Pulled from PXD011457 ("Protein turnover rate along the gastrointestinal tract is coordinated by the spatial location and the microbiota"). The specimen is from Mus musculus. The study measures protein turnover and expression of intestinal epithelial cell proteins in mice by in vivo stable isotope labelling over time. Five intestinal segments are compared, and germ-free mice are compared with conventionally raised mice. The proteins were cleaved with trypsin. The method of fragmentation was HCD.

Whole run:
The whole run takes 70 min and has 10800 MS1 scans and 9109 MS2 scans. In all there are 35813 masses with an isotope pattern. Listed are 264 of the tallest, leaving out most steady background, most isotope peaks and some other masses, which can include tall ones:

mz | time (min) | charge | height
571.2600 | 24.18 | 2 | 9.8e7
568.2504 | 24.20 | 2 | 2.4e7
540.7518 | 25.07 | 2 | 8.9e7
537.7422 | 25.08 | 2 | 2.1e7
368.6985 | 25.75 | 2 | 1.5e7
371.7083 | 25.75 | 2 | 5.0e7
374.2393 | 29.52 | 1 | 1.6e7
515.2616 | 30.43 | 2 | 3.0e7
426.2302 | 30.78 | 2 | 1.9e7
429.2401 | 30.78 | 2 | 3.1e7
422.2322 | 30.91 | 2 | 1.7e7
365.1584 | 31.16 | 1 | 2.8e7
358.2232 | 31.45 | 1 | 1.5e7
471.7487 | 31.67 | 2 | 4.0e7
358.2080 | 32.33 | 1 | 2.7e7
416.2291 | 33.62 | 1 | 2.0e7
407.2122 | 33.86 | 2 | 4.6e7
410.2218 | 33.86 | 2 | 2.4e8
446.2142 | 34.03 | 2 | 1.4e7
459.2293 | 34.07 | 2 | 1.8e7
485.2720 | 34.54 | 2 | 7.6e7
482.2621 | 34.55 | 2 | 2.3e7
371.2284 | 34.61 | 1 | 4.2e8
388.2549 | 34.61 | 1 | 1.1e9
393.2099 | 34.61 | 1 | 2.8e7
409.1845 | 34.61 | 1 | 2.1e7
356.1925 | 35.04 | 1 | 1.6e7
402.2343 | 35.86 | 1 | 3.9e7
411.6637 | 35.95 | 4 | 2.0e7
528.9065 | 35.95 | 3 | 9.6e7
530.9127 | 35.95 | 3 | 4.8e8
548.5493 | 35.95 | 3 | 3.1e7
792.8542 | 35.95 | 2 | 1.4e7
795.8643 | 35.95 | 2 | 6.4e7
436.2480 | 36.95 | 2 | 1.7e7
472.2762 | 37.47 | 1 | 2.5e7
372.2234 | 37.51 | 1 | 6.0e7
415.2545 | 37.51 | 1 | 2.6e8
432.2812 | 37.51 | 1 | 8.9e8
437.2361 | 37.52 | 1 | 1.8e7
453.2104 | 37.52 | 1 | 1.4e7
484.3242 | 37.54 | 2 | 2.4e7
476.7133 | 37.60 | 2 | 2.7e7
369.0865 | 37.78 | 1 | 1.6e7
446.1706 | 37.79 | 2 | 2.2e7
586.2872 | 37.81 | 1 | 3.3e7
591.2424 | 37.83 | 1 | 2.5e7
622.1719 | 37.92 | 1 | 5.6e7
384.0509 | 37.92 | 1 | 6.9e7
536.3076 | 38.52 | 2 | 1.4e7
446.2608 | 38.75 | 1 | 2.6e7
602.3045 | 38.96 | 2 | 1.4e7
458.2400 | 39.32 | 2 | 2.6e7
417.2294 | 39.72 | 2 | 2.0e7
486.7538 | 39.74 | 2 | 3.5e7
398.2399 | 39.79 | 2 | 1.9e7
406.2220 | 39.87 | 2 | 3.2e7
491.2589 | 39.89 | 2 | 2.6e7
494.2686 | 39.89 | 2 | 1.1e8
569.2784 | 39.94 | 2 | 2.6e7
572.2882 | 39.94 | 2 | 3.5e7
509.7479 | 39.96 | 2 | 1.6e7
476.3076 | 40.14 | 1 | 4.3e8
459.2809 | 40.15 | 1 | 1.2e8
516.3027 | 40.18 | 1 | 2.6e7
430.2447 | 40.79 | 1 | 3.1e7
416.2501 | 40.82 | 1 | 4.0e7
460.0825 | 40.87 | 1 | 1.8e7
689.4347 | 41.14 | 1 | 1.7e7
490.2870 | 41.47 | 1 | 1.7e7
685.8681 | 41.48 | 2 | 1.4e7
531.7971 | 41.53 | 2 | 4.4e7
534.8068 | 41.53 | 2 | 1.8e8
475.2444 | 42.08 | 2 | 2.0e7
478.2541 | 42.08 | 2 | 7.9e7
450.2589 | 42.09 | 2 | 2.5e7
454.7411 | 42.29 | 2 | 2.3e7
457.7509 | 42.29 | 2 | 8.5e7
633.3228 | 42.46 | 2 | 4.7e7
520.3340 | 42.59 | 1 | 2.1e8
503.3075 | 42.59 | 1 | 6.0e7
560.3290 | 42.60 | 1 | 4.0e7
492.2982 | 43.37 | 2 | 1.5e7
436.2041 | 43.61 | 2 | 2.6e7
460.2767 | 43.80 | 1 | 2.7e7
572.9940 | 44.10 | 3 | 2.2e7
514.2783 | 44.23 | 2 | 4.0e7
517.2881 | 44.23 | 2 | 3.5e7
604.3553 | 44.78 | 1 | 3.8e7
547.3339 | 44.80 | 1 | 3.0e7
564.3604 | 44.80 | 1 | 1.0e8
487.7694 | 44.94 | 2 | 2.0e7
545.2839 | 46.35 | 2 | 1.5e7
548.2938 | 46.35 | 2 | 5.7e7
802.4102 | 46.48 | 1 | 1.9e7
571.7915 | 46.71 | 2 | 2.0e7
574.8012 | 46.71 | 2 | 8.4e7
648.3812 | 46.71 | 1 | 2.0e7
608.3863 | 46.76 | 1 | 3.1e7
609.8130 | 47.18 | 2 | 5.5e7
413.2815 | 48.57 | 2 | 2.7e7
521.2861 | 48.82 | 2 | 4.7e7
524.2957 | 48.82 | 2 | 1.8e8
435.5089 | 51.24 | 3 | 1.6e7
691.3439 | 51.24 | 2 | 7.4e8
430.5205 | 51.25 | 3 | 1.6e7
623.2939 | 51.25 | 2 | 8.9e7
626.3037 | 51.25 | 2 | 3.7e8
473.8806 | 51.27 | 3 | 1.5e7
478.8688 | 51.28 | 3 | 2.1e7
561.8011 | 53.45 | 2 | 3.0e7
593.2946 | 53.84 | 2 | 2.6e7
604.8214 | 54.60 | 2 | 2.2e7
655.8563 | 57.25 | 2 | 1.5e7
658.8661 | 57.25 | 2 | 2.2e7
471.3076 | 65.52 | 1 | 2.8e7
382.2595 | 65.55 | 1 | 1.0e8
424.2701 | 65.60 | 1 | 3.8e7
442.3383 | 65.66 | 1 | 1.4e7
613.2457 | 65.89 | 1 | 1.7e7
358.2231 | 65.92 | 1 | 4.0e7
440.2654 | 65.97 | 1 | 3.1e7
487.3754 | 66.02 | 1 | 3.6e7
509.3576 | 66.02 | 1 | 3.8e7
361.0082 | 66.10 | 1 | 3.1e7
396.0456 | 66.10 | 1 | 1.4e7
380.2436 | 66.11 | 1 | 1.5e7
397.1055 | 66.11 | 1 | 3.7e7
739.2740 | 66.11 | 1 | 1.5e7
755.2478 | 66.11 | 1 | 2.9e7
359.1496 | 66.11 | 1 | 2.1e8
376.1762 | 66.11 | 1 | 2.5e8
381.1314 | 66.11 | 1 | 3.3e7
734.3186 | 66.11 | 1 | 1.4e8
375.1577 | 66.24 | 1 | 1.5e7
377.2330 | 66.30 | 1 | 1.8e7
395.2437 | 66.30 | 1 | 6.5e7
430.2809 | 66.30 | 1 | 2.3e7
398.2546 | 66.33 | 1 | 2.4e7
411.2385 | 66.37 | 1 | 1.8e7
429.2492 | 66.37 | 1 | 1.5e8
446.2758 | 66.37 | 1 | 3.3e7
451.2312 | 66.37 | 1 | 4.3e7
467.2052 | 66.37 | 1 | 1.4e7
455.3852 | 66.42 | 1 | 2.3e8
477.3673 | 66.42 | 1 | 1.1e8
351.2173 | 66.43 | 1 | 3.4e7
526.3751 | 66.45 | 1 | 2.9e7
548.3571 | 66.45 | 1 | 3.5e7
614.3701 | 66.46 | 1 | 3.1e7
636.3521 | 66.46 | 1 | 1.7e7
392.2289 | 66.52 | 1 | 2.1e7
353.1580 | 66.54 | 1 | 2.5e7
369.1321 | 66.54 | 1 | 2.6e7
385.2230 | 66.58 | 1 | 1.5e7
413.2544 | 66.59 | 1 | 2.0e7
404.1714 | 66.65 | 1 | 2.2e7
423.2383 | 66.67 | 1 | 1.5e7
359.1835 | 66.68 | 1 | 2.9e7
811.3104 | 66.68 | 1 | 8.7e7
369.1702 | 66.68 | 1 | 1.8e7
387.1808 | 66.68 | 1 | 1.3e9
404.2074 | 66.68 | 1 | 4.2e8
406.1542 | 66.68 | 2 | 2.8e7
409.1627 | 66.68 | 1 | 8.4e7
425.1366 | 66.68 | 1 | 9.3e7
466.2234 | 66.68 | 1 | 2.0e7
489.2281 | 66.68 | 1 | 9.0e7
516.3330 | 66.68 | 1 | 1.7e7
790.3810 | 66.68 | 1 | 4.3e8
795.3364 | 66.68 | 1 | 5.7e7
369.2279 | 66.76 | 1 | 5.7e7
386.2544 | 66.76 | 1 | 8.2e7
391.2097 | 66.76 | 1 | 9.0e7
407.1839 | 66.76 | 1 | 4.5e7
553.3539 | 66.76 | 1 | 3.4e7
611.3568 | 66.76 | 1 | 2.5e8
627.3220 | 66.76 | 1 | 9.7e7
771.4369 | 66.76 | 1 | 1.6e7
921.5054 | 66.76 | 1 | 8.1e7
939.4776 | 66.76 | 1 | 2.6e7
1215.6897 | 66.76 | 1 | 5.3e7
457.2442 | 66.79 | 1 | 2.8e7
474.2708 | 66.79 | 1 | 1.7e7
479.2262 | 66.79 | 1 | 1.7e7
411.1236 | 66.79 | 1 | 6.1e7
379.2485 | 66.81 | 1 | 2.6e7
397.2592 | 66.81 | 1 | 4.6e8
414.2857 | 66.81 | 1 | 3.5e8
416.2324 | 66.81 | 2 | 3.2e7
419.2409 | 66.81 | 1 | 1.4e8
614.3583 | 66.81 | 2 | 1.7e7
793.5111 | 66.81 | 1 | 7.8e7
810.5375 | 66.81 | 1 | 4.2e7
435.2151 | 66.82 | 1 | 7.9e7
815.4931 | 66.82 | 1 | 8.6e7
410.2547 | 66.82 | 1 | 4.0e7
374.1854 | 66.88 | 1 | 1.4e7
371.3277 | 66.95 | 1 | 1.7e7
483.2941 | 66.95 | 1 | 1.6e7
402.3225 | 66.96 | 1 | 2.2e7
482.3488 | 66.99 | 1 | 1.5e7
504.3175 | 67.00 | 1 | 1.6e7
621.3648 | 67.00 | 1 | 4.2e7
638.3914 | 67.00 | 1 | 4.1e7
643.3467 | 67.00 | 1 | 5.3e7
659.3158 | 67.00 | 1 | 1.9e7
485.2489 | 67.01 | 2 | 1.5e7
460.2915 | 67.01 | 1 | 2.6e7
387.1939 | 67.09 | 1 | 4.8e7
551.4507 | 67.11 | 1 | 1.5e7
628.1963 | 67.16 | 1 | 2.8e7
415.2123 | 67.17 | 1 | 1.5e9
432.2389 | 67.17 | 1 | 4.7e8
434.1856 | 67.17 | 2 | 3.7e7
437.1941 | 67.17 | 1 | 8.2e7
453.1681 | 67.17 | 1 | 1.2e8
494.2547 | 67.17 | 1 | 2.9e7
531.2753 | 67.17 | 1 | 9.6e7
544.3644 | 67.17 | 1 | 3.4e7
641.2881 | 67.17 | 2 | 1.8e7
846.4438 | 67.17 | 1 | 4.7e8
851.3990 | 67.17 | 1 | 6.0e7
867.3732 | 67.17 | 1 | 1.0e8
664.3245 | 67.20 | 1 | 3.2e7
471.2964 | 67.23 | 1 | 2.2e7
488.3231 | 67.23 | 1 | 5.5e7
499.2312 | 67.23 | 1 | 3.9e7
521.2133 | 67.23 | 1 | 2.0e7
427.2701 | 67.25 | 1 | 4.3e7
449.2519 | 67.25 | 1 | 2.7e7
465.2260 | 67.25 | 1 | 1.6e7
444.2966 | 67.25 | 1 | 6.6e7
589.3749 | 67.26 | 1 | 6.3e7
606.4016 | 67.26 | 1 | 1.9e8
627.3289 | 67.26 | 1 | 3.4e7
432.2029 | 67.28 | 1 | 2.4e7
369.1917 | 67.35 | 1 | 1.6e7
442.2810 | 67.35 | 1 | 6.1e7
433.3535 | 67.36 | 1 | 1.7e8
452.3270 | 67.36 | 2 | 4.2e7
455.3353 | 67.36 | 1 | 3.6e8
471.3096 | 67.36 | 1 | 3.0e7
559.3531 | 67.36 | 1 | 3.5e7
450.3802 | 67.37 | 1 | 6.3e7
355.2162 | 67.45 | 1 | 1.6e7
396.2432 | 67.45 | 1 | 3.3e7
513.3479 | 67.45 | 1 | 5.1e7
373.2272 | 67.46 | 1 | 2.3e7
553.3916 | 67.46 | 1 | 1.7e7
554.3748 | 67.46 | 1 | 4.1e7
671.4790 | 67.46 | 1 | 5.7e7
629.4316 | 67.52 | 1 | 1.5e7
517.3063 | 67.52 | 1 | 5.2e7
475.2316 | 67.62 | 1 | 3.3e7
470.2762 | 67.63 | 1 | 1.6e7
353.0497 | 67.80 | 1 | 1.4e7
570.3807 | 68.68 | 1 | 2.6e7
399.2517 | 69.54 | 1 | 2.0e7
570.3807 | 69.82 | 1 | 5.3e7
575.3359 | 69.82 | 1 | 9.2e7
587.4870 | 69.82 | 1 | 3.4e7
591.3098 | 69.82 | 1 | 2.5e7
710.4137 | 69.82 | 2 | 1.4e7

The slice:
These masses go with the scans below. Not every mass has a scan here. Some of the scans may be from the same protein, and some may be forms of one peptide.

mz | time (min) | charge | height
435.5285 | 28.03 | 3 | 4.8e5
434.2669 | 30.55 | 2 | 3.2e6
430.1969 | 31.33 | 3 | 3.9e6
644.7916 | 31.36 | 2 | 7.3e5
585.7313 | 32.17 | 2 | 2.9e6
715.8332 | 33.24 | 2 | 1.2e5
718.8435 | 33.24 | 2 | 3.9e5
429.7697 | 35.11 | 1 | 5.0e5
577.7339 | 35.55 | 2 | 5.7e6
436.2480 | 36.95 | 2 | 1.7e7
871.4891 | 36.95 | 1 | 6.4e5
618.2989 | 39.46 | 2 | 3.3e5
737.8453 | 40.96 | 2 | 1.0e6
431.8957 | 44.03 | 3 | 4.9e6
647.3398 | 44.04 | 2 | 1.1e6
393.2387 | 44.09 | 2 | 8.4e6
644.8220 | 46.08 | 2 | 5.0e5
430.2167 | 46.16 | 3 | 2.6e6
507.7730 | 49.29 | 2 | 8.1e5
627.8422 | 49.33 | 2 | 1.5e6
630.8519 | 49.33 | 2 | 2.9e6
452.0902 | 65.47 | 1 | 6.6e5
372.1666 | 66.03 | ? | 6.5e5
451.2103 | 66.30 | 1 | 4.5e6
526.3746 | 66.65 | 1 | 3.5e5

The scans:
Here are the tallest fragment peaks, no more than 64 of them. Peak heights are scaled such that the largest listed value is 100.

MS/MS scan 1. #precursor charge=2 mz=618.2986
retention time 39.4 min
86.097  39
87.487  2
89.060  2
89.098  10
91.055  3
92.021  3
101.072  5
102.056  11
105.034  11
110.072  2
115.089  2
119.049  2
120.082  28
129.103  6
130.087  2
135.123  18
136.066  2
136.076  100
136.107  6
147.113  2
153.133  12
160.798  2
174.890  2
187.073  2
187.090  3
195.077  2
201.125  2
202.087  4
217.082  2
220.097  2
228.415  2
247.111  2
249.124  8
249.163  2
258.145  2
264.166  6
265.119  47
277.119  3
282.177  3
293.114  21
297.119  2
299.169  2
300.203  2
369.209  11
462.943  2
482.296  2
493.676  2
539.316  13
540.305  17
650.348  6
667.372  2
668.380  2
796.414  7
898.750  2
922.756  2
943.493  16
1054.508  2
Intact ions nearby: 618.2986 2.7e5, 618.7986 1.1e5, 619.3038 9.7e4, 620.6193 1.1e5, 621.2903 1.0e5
Top hit: YEFEQGLSEK(+6) 99%
From: MICOS complex subunit Mic60 (Immt, Q8CAQ8)
Matched peaks: y1 (153.133), y2 (282.177), y3 (369.209), y4 (482.296), y5 (539.316), y6 (667.372), y7 (796.414), y8 (943.493), b2 (293.114), y1-18 (135.123), y1-17 (136.107), y2-18 (264.166), y6-17 (650.348), y9-18 (1054.508), a2 (265.119), internal LS (201.125), internal SE (217.082), internal EF-28 (249.124), internal GLS (258.145), internal EF (277.119), immonium L/I (86.097), immonium Q (101.072), immonium E (102.056), immonium F (120.082), immonium Y (136.076)

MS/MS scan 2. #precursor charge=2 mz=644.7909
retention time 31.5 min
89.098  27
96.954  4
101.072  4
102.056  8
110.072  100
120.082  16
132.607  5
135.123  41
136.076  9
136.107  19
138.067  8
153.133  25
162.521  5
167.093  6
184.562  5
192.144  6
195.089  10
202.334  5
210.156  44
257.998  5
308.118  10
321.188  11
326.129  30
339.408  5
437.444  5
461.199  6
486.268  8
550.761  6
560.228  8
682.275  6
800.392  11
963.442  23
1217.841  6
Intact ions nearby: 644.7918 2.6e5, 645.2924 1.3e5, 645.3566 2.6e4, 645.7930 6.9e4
Top hit: MGHYADQFEGK(+6) 99%
From: Pancreatic lipase-related protein 2 (Pnliprp2, P17892)
Matched peaks: y1 (153.133), y2 (210.156), y4 (486.268), y7 (800.392), y9(2+) (550.761), b3 (326.129), b5 (560.228), y1-18 (135.123), y1-17 (136.107), y2-18 (192.144), y3-18 (321.188), b3-18 (308.118), internal GH-28 (167.093), internal GH (195.089), immonium Q (101.072), immonium E (102.056), immonium H (110.072), immonium F (120.082), immonium Y (136.076)

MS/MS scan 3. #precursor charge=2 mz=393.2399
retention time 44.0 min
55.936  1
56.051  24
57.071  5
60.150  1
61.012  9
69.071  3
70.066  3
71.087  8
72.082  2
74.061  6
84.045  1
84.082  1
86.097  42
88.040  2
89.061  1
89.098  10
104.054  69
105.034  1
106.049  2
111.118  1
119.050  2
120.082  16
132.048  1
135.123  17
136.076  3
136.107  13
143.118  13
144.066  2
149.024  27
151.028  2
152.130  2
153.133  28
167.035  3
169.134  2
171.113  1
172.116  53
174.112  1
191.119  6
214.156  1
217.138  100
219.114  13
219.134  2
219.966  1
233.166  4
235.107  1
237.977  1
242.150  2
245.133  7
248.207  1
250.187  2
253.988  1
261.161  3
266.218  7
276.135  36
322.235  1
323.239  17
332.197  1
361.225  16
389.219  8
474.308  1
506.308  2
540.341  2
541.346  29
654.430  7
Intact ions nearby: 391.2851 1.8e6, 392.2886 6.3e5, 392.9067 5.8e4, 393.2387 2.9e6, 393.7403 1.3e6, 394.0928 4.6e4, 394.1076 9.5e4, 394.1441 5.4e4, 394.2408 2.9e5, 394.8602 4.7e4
Top hit: MIFAGIK(+6) 98%
From: Cytochrome c, somatic (Cycs, P62897) (or a close relative)
Matched peaks: y1 (153.133), y2 (266.218), y3 (323.239), y5 (541.346), y6 (654.430), b2 (245.133), y1-18 (135.123), y1-17 (136.107), y2-18 (248.207), a2 (217.138), internal GI-28 (143.118), internal GI (171.113), internal FA-28 (191.119), internal FA (219.114), internal IF-28 (233.166), internal AGI (242.150), internal IF (261.161), internal FAG (276.135), internal IFA (332.197), internal IFAG (389.219), immonium L/I (86.097), immonium M (104.054), immonium F (120.082)

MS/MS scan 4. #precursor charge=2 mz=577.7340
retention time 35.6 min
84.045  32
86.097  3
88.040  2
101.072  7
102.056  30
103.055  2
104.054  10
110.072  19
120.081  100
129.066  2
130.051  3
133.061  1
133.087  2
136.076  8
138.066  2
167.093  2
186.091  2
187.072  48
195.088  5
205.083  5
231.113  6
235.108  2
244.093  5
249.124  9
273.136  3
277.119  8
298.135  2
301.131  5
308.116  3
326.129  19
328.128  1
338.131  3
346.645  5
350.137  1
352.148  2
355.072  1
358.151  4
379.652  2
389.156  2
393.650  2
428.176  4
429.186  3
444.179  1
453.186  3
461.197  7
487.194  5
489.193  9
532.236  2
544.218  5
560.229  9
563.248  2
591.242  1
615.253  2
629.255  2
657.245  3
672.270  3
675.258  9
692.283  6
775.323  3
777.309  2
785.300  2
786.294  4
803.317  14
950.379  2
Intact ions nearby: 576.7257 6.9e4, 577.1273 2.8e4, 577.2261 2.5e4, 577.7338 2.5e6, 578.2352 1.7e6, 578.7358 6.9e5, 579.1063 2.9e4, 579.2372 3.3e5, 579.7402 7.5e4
Against scan 2, this peptide measures about 134.11 Da lighter. Shared peaks include scan 2's b3 and b5. Moved by the same mass: scan 2's y4 to 352.148 (y3 here).
Top hit: MGHYADQFEG 99%
From: Pancreatic lipase-related protein 2 (Pnliprp2, P17892)
Matched peaks: y2 (205.083), y3 (352.148), b3 (326.129), b4 (489.193), b5 (560.229), b6 (675.258), b6(2+) (338.131), b7 (803.317), b8 (950.379), y2-18 (187.072), b3-18 (308.116), b6-18 (657.245), b7-18 (785.300), b7-17 (786.294), b7-17(2+) (393.650), a3 (298.135), a4 (461.197), a5 (532.236), a7 (775.323), internal GH-28 (167.093), internal GH (195.088), internal YA (235.108), internal DQ (244.093), internal FE-28 (249.124), internal HY-28 (273.136), internal FE (277.119), internal HY (301.131), internal YAD (350.137), internal GHY (358.151), internal GHYA (429.186), internal HYAD (487.194), immonium E-18 (84.045), immonium D (88.040), immonium Q (101.072), immonium E (102.056), immonium M (104.054), immonium H (110.072), immonium F (120.081), immonium Y (136.076)

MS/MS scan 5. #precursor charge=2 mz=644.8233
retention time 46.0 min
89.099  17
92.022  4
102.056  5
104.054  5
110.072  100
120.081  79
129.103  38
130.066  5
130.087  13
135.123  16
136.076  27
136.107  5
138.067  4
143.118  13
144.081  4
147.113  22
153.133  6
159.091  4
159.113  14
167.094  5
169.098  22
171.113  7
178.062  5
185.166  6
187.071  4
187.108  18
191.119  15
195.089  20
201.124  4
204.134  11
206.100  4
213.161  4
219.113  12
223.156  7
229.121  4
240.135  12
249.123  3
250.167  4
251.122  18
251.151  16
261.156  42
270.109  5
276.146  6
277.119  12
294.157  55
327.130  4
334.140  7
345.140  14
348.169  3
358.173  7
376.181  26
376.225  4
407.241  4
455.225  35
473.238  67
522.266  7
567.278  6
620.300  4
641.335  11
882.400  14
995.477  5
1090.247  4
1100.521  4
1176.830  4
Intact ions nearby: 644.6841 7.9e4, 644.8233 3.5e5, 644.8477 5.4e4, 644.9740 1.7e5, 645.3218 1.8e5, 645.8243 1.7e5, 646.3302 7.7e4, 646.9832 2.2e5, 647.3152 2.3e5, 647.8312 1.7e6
Top hit: VGHLDFFPN(deam)GGK 99%
From: Pancreatic lipase-related protein 2 (Pnliprp2, P17892)
Matched peaks: y1 (147.113), y2 (204.134), y3 (261.156), y4 (376.181), y5 (473.238), y6 (620.300), y8 (882.400), y9 (995.477), b3 (294.157), b4 (407.241), b5 (522.266), y1-17 (130.087), y2-17 (187.108), y4-18 (358.173), b3-18 (276.146), a2 (129.103), internal GH-28 (167.094), internal GH (195.089), internal HL-28 (223.156), internal HL (251.151), internal PN(deam)G (270.109), internal PN(deam)GG (327.130), immonium H (110.072), immonium F (120.081)

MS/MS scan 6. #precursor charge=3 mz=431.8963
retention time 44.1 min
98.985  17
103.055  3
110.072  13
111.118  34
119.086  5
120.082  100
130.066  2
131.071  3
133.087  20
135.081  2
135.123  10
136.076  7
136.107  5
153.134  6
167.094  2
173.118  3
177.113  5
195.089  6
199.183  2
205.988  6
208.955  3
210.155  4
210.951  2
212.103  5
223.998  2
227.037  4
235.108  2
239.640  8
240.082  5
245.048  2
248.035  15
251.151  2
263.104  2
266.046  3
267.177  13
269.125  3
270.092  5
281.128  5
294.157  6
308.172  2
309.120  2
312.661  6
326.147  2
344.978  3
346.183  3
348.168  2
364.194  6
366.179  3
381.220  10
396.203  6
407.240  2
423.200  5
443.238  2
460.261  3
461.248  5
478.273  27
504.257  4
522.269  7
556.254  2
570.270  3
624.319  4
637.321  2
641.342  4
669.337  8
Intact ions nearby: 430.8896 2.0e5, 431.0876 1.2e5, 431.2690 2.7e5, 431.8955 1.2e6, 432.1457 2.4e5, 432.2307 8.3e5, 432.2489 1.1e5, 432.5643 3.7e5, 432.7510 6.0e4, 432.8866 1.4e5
Relative to scan 5, the neutral mass is about 5.04 Da heavier. Shared peaks include scan 5's b3, b4 and b5. Shifted by that mass: scan 5's y4 to 381.220, y5 to 478.273.
Top hit: VGHLDFFPNGGK(+6) 99%
From: Pancreatic lipase-related protein 2 (Pnliprp2, P17892)
Matched peaks: y1 (153.134), y2 (210.155), y3 (267.177), y4 (381.220), y5 (478.273), y5(2+) (239.640), b3 (294.157), b4 (407.240), b5 (522.269), b6 (669.337), y1-18 (135.123), y1-17 (136.107), y4-17 (364.194), y5-17 (461.248), b5-18 (504.257), a6 (641.342), internal GH-28 (167.094), internal GH (195.089), internal PN (212.103), internal DF-28 (235.108), internal HL (251.151), internal DF (263.104), internal PNG (269.125), internal GHL (308.172), internal PNGG (326.147), internal HLD (366.179), internal GHLD (423.200), immonium H (110.072), immonium F (120.082)

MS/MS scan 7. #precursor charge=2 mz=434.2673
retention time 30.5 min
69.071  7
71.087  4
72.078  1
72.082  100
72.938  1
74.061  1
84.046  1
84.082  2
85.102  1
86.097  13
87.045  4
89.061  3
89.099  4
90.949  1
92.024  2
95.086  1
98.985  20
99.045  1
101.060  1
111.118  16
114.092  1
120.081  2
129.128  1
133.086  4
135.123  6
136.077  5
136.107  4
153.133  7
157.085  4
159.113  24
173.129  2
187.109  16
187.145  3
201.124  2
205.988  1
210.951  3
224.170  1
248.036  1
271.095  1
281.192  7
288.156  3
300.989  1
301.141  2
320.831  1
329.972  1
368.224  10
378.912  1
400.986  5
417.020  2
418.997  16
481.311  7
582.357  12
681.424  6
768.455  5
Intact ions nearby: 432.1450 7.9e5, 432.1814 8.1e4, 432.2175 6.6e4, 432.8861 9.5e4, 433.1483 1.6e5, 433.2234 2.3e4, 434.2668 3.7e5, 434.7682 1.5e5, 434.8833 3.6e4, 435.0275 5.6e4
Top hit: VSVTLSGAK(+6) 99%
From: Pancreatic lipase-related protein 2 (Pnliprp2, P17892)
Matched peaks: y1 (153.133), y2 (224.170), y3 (281.192), y4 (368.224), y5 (481.311), y6 (582.357), y7 (681.424), y8 (768.455), b2 (187.109), y1-18 (135.123), y1-17 (136.107), a2 (159.113), internal VT-28 (173.129), internal VT (201.124), internal SVT (288.156), immonium V (72.082), immonium T (74.061), immonium L/I (86.097)

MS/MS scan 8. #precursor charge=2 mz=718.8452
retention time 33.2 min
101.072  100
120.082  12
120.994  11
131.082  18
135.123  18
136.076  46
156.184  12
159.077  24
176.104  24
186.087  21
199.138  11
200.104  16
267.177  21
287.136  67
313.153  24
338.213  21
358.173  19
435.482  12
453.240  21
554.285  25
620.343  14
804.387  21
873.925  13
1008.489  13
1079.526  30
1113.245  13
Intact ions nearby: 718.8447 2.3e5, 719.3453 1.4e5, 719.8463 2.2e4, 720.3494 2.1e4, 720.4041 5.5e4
Top hit: TGQAAGFSYTDANK(+6) 99%
From: Cytochrome c, somatic (Cycs, P62897)
Matched peaks: y2 (267.177), y3 (338.213), y4 (453.240), y5 (554.285), y7 (804.387), y9 (1008.489), y10 (1079.526), b2 (159.077), b3 (287.136), b4 (358.173), y1-18 (135.123), a2 (131.082), internal GQ (186.087), internal QA (200.104), immonium Q (101.072), immonium F (120.082), immonium Y (136.076)

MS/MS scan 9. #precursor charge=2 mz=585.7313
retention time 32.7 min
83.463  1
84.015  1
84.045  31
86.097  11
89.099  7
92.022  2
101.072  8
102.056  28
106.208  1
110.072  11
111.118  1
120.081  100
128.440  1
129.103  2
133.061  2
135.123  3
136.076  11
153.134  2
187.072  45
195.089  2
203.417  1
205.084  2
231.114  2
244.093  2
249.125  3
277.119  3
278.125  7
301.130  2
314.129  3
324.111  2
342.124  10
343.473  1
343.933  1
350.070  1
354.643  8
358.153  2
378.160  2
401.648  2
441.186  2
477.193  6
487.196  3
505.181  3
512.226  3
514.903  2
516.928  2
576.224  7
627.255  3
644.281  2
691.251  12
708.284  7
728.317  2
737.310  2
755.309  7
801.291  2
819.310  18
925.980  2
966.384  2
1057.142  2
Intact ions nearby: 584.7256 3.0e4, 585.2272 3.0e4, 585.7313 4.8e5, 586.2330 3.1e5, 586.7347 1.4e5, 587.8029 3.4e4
Relative to scan 4, this peptide measures about 15.99 Da heavier. Shared peaks include scan 4's y2. Shifted by that mass: scan 4's b3 to 342.124, b4 to 505.181, b5 to 576.224, b6 to 691.251, b7 to 819.310.
Top hit: M(ox)GHYADQFEG 98%
From: Pancreatic lipase-related protein 2 (Pnliprp2, P17892)
Matched peaks: y2 (205.084), b3 (342.124), b4 (505.181), b5 (576.224), b6 (691.251), b7 (819.310), b8 (966.384), y2-18 (187.072), b3-64 (278.125), b3-18 (324.111), b4-64 (441.186), b5-64 (512.226), b6-64 (627.255), b7-64 (755.309), b7-18 (801.291), b7-17(2+) (401.648), a3 (314.129), a4 (477.193), internal GH (195.089), internal DQ (244.093), internal FE-28 (249.125), internal FE (277.119), internal HY (301.130), internal GHY (358.153), internal HYAD (487.196), immonium E-18 (84.045), immonium Q (101.072), immonium E (102.056), immonium H (110.072), immonium F (120.081), immonium Y (136.076)

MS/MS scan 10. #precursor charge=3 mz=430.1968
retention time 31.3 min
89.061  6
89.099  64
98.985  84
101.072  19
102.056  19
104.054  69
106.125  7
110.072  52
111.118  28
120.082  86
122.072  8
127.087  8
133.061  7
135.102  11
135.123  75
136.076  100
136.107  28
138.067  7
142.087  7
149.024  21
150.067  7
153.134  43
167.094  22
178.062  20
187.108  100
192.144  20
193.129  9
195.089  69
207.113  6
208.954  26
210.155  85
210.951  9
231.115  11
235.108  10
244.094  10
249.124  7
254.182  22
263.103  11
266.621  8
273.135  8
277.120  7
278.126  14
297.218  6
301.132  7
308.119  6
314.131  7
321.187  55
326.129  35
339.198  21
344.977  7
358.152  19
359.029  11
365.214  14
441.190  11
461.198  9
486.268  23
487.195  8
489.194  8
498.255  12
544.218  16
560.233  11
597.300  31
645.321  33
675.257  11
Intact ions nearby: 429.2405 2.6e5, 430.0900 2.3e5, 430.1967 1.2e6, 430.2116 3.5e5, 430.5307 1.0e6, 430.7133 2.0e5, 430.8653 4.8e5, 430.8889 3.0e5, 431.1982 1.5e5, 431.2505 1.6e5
Same neutral mass as scan 2, at another charge and at about the same time. Shared peaks include scan 2's b3, b5, y1, y2 and y4.
Top hit: MGHYADQFEGK(+6) 99%
From: Pancreatic lipase-related protein 2 (Pnliprp2, P17892)
Matched peaks: y1 (153.134), y2 (210.155), y3 (339.198), y4 (486.268), b3 (326.129), b4 (489.194), b5 (560.233), b6 (675.257), y1-18 (135.123), y1-17 (136.107), y2-18 (192.144), y2-17 (193.129), y3-18 (321.187), y5-17 (597.300), b3-18 (308.119), a4 (461.198), internal GH-28 (167.094), internal GH (195.089), internal YA-28 (207.113), internal YA (235.108), internal DQ (244.094), internal FE-28 (249.124), internal HY-28 (273.135), internal FE (277.120), internal HY (301.132), internal GHY (358.152), internal HYAD (487.195), immonium Q (101.072), immonium E (102.056), immonium M (104.054), immonium H (110.072), immonium F (120.082), immonium Y (136.076)

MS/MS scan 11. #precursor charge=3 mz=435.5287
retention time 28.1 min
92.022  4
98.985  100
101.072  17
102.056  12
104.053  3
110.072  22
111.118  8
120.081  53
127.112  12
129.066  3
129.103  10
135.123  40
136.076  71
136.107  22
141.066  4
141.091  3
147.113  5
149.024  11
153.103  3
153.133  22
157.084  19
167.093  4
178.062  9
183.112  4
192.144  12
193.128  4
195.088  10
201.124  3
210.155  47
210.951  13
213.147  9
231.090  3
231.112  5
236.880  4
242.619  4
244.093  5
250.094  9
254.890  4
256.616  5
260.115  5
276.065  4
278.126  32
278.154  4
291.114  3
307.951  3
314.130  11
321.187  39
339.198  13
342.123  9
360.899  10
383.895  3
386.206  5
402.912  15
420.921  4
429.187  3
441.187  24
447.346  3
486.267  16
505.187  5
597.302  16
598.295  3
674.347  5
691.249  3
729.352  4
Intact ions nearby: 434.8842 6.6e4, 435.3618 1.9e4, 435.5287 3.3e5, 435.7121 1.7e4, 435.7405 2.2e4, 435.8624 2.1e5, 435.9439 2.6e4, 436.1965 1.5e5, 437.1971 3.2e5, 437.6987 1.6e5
Against scan 10, this peptide measures about 16.00 Da heavier. Shared peaks include that scan's y1, y2, y3 and y4. Moved by the same mass: that scan's b3 to 342.123, b4 to 505.187, b6 to 691.249.
Top hit: M(ox)GHYADQFEGK(+6) 98%
From: Pancreatic lipase-related protein 2 (Pnliprp2, P17892)
Matched peaks: y1 (153.133), y2 (210.155), y3 (339.198), y4 (486.267), y6 (729.352), b3 (342.123), b4 (505.187), b6 (691.249), y1-18 (135.123), y1-17 (136.107), y2-18 (192.144), y2-17 (193.128), y3-18 (321.187), y5-17 (597.302), b2-64 (141.066), b3-64 (278.126), b4-64 (441.187), b4-18(2+) (244.093), a3 (314.130), internal GH-28 (167.093), internal GH (195.088), internal GHYA (429.187), immonium Q (101.072), immonium E (102.056), immonium M (104.053), immonium H (110.072), immonium F (120.081), immonium Y (136.076)

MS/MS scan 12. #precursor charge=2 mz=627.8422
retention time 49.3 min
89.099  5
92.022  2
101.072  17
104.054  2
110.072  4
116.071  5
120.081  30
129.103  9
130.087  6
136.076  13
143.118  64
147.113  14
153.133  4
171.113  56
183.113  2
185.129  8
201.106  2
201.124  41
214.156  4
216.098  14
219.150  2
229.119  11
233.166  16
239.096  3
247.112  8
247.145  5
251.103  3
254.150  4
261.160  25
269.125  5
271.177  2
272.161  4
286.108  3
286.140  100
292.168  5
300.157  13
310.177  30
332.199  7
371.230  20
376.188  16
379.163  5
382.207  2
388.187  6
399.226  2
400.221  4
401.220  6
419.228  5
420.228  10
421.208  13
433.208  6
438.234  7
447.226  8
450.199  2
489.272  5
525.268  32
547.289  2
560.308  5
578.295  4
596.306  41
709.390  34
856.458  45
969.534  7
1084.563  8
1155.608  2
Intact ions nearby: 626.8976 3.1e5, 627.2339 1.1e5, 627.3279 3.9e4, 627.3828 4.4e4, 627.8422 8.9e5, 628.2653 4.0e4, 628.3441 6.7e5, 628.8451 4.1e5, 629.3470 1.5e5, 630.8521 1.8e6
Top hit: VADIFLASQYK 99%
From: Phospholipase B-like 1 (Plbd1, Q8VCI0)
Matched peaks: y1 (147.113), y2 (310.177), y3 (438.234), y4 (525.268), y5 (596.306), y6 (709.390), y7 (856.458), y9 (1084.563), y10 (1155.608), b2 (171.113), b3 (286.140), b4 (399.226), y1-18 (129.103), y1-17 (130.087), y2-18 (292.168), y3-18 (420.228), y3-17 (421.208), a2 (143.118), a4 (371.230), internal LA (185.129), internal DI-28 (201.124), internal SQ (216.098), internal DI (229.119), internal IF-28 (233.166), internal LAS-18 (254.150), internal IF (261.160), internal LAS (272.161), internal ADI (300.157), internal FLA (332.199), internal DIF (376.188), internal SQY (379.163), internal LASQ (400.221), internal FLAS (419.228), internal ADIF (447.226), internal ASQY (450.199), internal DIFL (489.272), immonium Q (101.072), immonium F (120.081), immonium Y (136.076)

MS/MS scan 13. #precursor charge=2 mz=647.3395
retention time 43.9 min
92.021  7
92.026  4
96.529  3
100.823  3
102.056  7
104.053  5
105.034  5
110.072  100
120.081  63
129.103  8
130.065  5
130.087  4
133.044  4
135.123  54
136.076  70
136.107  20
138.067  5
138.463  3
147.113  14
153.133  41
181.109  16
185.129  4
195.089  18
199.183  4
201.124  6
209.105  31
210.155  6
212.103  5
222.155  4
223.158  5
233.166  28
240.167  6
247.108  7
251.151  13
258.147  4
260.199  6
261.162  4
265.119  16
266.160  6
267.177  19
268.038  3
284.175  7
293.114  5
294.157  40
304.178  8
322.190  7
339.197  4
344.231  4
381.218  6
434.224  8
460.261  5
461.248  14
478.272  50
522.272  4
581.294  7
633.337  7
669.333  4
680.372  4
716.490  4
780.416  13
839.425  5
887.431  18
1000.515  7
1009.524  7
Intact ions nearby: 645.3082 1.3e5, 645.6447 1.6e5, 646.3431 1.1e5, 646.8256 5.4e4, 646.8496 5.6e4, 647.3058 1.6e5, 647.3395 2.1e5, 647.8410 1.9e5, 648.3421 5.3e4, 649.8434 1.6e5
The same neutral mass as scan 6, in a different charge state and at about the same time. Recurring here: scan 6's b3, b5, b6, y1, y2, y3, y4 and y5.
Top hit: VGHLDFFPNGGK(+6) 99%
From: Pancreatic lipase-related protein 2 (Pnliprp2, P17892)
Matched peaks: y1 (153.133), y2 (210.155), y3 (267.177), y4 (381.218), y5 (478.272), y8 (887.431), y9 (1000.515), b3 (294.157), b5 (522.272), b6 (669.333), y1-18 (135.123), y1-17 (136.107), y5-17 (461.248), a2 (129.103), a3 (266.160), internal GH (195.089), internal PN (212.103), internal HL-28 (223.158), internal HL (251.151), immonium H (110.072), immonium F (120.081)

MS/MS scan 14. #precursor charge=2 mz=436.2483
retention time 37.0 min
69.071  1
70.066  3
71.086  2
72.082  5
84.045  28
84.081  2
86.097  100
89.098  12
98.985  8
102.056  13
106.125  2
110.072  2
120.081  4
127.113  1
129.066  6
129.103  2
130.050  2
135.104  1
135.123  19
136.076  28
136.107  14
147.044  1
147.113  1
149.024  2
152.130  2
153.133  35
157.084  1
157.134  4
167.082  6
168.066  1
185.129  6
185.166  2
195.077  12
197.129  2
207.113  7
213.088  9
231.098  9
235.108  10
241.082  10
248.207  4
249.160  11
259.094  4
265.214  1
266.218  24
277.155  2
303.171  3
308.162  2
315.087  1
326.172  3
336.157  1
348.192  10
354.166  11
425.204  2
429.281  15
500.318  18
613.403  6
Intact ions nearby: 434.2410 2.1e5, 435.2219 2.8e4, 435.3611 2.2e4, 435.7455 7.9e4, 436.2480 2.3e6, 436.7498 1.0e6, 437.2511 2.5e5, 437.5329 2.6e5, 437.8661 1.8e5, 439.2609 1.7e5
Top hit: EELAYLK(+6) 99%
From: Keratin, type I cytoskeletal 19 (Krt19, P19001) (or a close relative)
Matched peaks: y1 (153.133), y2 (266.218), y3 (429.281), y4 (500.318), y5 (613.403), b2 (259.094), y1-18 (135.123), y1-17 (136.107), y2-18 (248.207), b2-18 (241.082), b3-18 (354.166), b4-18 (425.204), a1 (102.056), a2 (231.098), internal LA-28 (157.134), internal LA (185.129), internal AY-28 (207.113), internal AY (235.108), internal YL-28 (249.160), internal YL (277.155), internal LAY (348.192), immonium E-18 (84.045), immonium L/I (86.097), immonium Y (136.076)

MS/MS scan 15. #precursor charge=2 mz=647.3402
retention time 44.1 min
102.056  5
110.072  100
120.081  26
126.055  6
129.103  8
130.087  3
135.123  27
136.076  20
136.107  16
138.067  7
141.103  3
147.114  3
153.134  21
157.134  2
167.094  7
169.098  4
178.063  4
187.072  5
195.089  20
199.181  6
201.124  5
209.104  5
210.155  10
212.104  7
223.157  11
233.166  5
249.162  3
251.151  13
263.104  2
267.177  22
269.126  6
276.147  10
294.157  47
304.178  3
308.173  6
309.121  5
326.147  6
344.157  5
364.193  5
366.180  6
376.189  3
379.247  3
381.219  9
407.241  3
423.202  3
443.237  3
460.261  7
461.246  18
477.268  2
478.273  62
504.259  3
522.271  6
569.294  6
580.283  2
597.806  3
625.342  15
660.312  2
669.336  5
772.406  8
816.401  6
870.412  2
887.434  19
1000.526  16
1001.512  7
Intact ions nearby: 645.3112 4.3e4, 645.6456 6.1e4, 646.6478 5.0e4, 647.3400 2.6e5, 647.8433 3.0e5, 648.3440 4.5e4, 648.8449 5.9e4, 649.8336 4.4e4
Same neutral mass as scan 6, at another charge and at about the same time. The peaks in common include that scan's b4, b5, b6, y1, y2, y3, y4 and y5.
Top hit: VGHLDFFPNGGK(+6) 99%
From: Pancreatic lipase-related protein 2 (Pnliprp2, P17892)
Matched peaks: y1 (153.134), y2 (210.155), y3 (267.177), y4 (381.219), y5 (478.273), y6 (625.342), y7 (772.406), y8 (887.434), y9 (1000.526), y10(2+) (569.294), y11(2+) (597.806), b3 (294.157), b4 (407.241), b5 (522.271), b6 (669.336), b7 (816.401), y1-18 (135.123), y1-17 (136.107), y4-17 (364.193), y5-17 (461.246), y8-17 (870.412), b3-18 (276.147), b5-18 (504.259), a2 (129.103), a4 (379.247), internal GH-28 (167.094), internal GH (195.089), internal PN (212.104), internal HL-28 (223.157), internal HL (251.151), internal DF (263.104), internal PNG (269.126), internal GHL (308.173), internal PNGG (326.147), internal HLD (366.180), internal LDF (376.189), internal GHLD (423.202), immonium H (110.072), immonium F (120.081)

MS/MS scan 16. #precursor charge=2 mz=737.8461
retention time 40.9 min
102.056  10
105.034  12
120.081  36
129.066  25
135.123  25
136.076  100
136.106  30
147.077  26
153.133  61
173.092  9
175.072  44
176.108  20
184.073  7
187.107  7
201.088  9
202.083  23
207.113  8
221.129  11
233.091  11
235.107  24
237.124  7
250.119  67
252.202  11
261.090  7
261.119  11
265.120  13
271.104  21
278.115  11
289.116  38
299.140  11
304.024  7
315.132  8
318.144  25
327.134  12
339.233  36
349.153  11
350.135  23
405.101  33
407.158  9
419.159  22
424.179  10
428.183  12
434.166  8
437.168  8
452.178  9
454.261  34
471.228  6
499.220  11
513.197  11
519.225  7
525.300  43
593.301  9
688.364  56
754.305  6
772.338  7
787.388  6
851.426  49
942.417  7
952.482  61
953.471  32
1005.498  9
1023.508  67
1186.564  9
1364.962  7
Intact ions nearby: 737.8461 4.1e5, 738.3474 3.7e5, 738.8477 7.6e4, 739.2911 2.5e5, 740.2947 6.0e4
Top hit: SSNYATYYADSVK(+6) 99%
From: Immunoglobulin heavy variable V10-3 (Ighv10-3, A0A075B5T6)
Matched peaks: y1 (153.133), y2 (252.202), y3 (339.233), y4 (454.261), y5 (525.300), y6 (688.364), y7 (851.426), y8 (952.482), y9 (1023.508), y10 (1186.564), b2 (175.072), b3 (289.116), b4 (452.178), y1-18 (135.123), y1-17 (136.106), y9-18 (1005.498), b3-18 (271.104), b4-18 (434.166), a2 (147.077), a3 (261.119), internal AT (173.092), internal SN-18 (184.073), internal SV (187.107), internal SN (202.083), internal YA-28 (207.113), internal YA (235.107), internal TY-28 (237.124), internal NY-28 (250.119), internal TY (265.120), internal NY (278.115), internal YY-28 (299.140), internal YY (327.134), internal NYA (349.153), internal YAD (350.135), internal TYY (428.183), internal YADS (437.168), internal YATY (499.220), internal YYAD (513.197), immonium Y (136.076)

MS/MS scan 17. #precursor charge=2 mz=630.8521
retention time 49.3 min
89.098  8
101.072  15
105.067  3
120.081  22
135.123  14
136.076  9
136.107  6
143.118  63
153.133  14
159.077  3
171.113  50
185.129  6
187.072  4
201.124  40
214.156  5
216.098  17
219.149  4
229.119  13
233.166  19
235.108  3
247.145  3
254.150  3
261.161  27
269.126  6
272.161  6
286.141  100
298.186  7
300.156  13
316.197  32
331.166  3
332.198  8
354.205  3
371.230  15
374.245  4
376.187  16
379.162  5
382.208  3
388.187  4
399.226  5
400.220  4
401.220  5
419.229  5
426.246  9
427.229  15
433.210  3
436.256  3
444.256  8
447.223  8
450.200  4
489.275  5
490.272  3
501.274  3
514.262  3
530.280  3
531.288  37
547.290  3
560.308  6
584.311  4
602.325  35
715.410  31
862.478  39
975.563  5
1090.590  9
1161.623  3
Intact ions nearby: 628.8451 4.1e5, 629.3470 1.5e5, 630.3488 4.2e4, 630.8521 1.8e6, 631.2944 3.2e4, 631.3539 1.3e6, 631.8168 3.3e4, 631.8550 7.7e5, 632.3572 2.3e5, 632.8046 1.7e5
Against scan 12, this peptide measures about 6.02 Da heavier. The peaks in common include that scan's b2, b3 and b4. Moved by the same mass: that scan's y1 to 153.133, y2 to 316.197, y3 to 444.256, y4 to 531.288, y5 to 602.325.
Top hit: VADIFLASQYK(+6) 99%
From: Phospholipase B-like 1 (Plbd1, Q8VCI0)
Matched peaks: y1 (153.133), y2 (316.197), y3 (444.256), y4 (531.288), y5 (602.325), y6 (715.410), y7 (862.478), y8 (975.563), y9 (1090.590), y10 (1161.623), b2 (171.113), b3 (286.141), b4 (399.226), y1-18 (135.123), y1-17 (136.107), y2-18 (298.186), y3-18 (426.246), y3-17 (427.229), y4-17 (514.262), y5-18 (584.311), a2 (143.118), a4 (371.230), internal AS (159.077), internal LA (185.129), internal AD (187.072), internal DI-28 (201.124), internal SQ (216.098), internal DI (229.119), internal IF-28 (233.166), internal LAS-18 (254.150), internal IF (261.161), internal LAS (272.161), internal ADI (300.156), internal FLA (332.198), internal IFL (374.245), internal DIF (376.187), internal SQY (379.162), internal LASQ (400.220), internal FLAS (419.229), internal ADIF (447.223), internal ASQY (450.200), internal DIFL (489.275), immonium Q (101.072), immonium F (120.081), immonium Y (136.076)

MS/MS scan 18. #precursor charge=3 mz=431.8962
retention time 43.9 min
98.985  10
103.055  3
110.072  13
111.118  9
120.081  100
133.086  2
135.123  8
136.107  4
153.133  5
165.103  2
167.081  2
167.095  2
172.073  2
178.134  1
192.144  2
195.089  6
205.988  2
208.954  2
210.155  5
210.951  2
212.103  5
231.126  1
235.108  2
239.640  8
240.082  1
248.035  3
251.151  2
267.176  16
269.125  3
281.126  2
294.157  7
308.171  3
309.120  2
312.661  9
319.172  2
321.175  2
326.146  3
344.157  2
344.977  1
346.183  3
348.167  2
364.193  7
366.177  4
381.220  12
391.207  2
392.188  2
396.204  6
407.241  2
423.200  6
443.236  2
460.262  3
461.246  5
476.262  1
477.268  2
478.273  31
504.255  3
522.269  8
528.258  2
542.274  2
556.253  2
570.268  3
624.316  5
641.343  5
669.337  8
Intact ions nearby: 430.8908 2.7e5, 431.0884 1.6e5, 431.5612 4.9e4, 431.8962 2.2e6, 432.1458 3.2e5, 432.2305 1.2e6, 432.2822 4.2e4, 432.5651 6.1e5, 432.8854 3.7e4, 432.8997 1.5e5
The same precursor as scan 6 and at about the same time. Shared peaks include scan 6's b5, b6, y1, y2, y3, y4, y5 and y5(2+).
Top hit: VGHLDFFPNGGK(+6) 99%
From: Pancreatic lipase-related protein 2 (Pnliprp2, P17892)
Matched peaks: y1 (153.133), y2 (210.155), y3 (267.176), y4 (381.220), y5 (478.273), y5(2+) (239.640), b3 (294.157), b4 (407.241), b5 (522.269), b6 (669.337), y1-18 (135.123), y1-17 (136.107), y2-18 (192.144), y4-17 (364.193), y5-17 (461.246), y5-17(2+) (231.126), b5-18 (504.255), a6 (641.343), internal GH-28 (167.095), internal NG (172.073), internal GH (195.089), internal PN (212.103), internal HL (251.151), internal PNG (269.125), internal GHL (308.171), internal PNGG (326.146), internal HLD (366.177), internal GHLD (423.200), immonium H (110.072), immonium F (120.081)

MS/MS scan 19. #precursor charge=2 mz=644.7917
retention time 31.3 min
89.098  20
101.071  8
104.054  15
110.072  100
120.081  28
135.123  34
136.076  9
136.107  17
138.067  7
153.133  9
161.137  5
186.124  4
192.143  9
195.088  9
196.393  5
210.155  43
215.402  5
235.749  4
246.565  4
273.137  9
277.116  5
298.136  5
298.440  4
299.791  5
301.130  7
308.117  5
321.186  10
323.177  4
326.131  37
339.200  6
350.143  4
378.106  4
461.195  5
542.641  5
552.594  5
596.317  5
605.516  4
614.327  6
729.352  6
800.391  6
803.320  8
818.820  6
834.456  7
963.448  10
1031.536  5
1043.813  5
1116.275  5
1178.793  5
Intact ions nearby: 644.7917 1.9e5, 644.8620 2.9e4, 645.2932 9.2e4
The same neutral mass as scan 10, at another charge and at about the same time. Recurring here: that scan's b3, y1, y2 and y3.
Top hit: MGHYADQFEGK(+6) 99%
From: Pancreatic lipase-related protein 2 (Pnliprp2, P17892)
Matched peaks: y1 (153.133), y2 (210.155), y3 (339.200), y5 (614.327), y6 (729.352), y7 (800.391), y8 (963.448), b3 (326.131), b7 (803.320), y1-18 (135.123), y1-17 (136.107), y2-18 (192.143), y3-18 (321.186), y5-18 (596.317), b3-18 (308.117), a3 (298.136), internal GH (195.088), internal HY-28 (273.137), internal HY (301.130), immonium Q (101.071), immonium M (104.054), immonium H (110.072), immonium F (120.081), immonium Y (136.076)

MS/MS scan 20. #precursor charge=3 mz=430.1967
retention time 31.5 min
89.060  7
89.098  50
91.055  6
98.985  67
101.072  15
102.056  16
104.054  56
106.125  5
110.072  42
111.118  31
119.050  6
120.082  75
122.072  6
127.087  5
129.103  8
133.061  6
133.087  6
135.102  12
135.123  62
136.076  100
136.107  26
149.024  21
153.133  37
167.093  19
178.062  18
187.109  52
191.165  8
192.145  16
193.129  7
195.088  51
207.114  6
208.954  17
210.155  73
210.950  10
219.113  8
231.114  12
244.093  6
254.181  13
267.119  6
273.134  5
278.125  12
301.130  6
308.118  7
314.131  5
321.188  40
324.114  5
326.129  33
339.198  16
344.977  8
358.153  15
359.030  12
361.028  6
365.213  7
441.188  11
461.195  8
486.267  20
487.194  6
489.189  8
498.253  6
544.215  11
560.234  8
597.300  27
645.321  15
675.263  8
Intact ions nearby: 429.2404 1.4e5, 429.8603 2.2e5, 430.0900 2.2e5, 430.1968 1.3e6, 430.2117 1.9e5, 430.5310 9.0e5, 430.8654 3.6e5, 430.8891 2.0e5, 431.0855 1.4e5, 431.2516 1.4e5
The same precursor as scan 10 and at about the same time. Recurring here: that scan's b3, b4, b5, b6, y1, y2, y3 and y4.
Top hit: MGHYADQFEGK(+6) 99%
From: Pancreatic lipase-related protein 2 (Pnliprp2, P17892)
Matched peaks: y1 (153.133), y2 (210.155), y3 (339.198), y4 (486.267), b3 (326.129), b4 (489.189), b5 (560.234), b6 (675.263), y1-18 (135.123), y1-17 (136.107), y2-18 (192.145), y2-17 (193.129), y3-18 (321.188), y5-17 (597.300), b3-18 (308.118), a4 (461.195), internal GH-28 (167.093), internal GH (195.088), internal DQ (244.093), internal HY-28 (273.134), internal HY (301.130), internal GHY (358.153), internal HYAD (487.194), immonium Q (101.072), immonium E (102.056), immonium M (104.054), immonium H (110.072), immonium F (120.082), immonium Y (136.076)

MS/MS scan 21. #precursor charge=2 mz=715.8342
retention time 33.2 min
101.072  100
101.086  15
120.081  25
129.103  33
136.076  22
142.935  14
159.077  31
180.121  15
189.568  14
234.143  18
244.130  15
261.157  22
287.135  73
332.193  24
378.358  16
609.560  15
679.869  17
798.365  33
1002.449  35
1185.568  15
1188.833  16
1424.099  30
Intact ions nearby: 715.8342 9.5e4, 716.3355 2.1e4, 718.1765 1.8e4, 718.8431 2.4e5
Relative to scan 8, the neutral mass is about 6.02 Da lighter. Shared peaks include that scan's b2 and b3. Shifted by that mass: scan 8's y2 to 261.157, y3 to 332.193, y7 to 798.365, y9 to 1002.449.
Top hit: TGQAAGFSYTDANK 90%
From: Cytochrome c, somatic (Cycs, P62897)
Matched peaks: y2 (261.157), y3 (332.193), y7 (798.365), y9 (1002.449), b2 (159.077), b3 (287.135), y1-18 (129.103), y2-17 (244.130), immonium Q (101.072), immonium F (120.081), immonium Y (136.076)

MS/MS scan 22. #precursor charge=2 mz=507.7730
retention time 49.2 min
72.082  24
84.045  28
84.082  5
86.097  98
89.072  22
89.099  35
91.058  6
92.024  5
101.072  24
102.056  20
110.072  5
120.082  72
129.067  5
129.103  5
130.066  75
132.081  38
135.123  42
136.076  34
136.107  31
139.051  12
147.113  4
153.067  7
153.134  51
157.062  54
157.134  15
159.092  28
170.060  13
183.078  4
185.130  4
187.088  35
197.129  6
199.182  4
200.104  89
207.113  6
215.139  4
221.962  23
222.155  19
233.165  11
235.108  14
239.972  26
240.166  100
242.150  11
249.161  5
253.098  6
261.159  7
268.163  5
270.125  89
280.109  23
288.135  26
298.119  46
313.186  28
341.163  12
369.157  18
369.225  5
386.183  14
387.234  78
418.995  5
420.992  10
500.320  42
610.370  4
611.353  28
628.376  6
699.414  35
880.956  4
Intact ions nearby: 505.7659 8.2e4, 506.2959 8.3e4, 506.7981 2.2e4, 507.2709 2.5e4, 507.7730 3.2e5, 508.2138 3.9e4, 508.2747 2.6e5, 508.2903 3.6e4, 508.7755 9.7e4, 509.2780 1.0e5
Top hit: EWAQIFSK(+6) 99%
From: Phospholipase B-like 1 (Plbd1, Q8VCI0)
Matched peaks: y1 (153.134), y2 (240.166), y3 (387.234), y4 (500.320), y5 (628.376), y6 (699.414), y1-18 (135.123), y1-17 (136.107), y2-18 (222.155), y3-18 (369.225), y4-17(2+) (242.150), y5-18 (610.370), y5-17 (611.353), b2-18 (298.119), b3-18 (369.157), a1 (102.056), a2 (288.135), internal AQ (200.104), internal FS-28 (207.113), internal IF-28 (233.165), internal FS (235.108), internal IF (261.159), internal AQI (313.186), internal WAQ (386.183), immonium E-18 (84.045), immonium L/I (86.097), immonium Q (101.072), immonium F (120.082), immonium W (159.092)

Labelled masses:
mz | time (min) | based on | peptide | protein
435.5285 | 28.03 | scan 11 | M(ox)GHYADQFEGK(+6) | Pnliprp2
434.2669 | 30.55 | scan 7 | VSVTLSGAK(+6) | Pnliprp2
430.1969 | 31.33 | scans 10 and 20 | MGHYADQFEGK(+6) | Pnliprp2
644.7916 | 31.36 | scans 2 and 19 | MGHYADQFEGK(+6) | Pnliprp2
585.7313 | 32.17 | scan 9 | M(ox)GHYADQFEG | Pnliprp2
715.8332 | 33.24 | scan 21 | TGQAAGFSYTDANK | Cycs
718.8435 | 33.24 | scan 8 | TGQAAGFSYTDANK(+6) | Cycs
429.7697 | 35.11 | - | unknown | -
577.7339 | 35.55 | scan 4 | MGHYADQFEG | Pnliprp2
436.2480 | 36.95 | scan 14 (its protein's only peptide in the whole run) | EELAYLK(+6) | Krt19 (or a close relative) (rests on one peptide)
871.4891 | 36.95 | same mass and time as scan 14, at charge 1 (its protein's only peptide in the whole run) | EELAYLK(+6) | Krt19 (or a close relative) (rests on one peptide)
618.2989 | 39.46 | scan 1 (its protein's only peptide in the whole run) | YEFEQGLSEK(+6) | Immt (rests on one peptide)
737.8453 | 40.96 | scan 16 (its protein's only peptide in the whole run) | SSNYATYYADSVK(+6) | Ighv10-3 (rests on one peptide)
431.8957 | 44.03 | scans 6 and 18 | VGHLDFFPNGGK(+6) | Pnliprp2
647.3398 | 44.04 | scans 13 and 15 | VGHLDFFPNGGK(+6) | Pnliprp2
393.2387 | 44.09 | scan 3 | MIFAGIK(+6) | Cycs (or a close relative)
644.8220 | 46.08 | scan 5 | VGHLDFFPN(deam)GGK | Pnliprp2
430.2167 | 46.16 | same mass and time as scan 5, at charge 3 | VGHLDFFPN(deam)GGK | Pnliprp2
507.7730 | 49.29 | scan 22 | EWAQIFSK(+6) | Plbd1
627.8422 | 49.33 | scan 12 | VADIFLASQYK | Plbd1
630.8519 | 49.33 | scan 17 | VADIFLASQYK(+6) | Plbd1
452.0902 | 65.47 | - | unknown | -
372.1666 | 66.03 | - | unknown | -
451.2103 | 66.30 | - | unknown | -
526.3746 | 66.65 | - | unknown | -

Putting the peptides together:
- Scans 2, 4, 5, 6, 7, 9, 10, 11, 13, 15, 18, 19 and 20: 4 peptides of Pancreatic lipase-related protein 2 (Pnliprp2, P17892). These scans cover residues 253-264, 339-349 and 374-382 of its 482 residues.
- Scans 3, 8 and 21: 2 peptides of Cytochrome c, somatic (Cycs, P62897). These scans cover residues 41-54 and 81-87 of its 105 residues. 1 of the peptides could also come from a close relative.
- Scans 12, 17 and 22: 2 peptides of Phospholipase B-like 1 (Plbd1, Q8VCI0). These scans cover residues 339-346 and 495-505 of its 550 residues.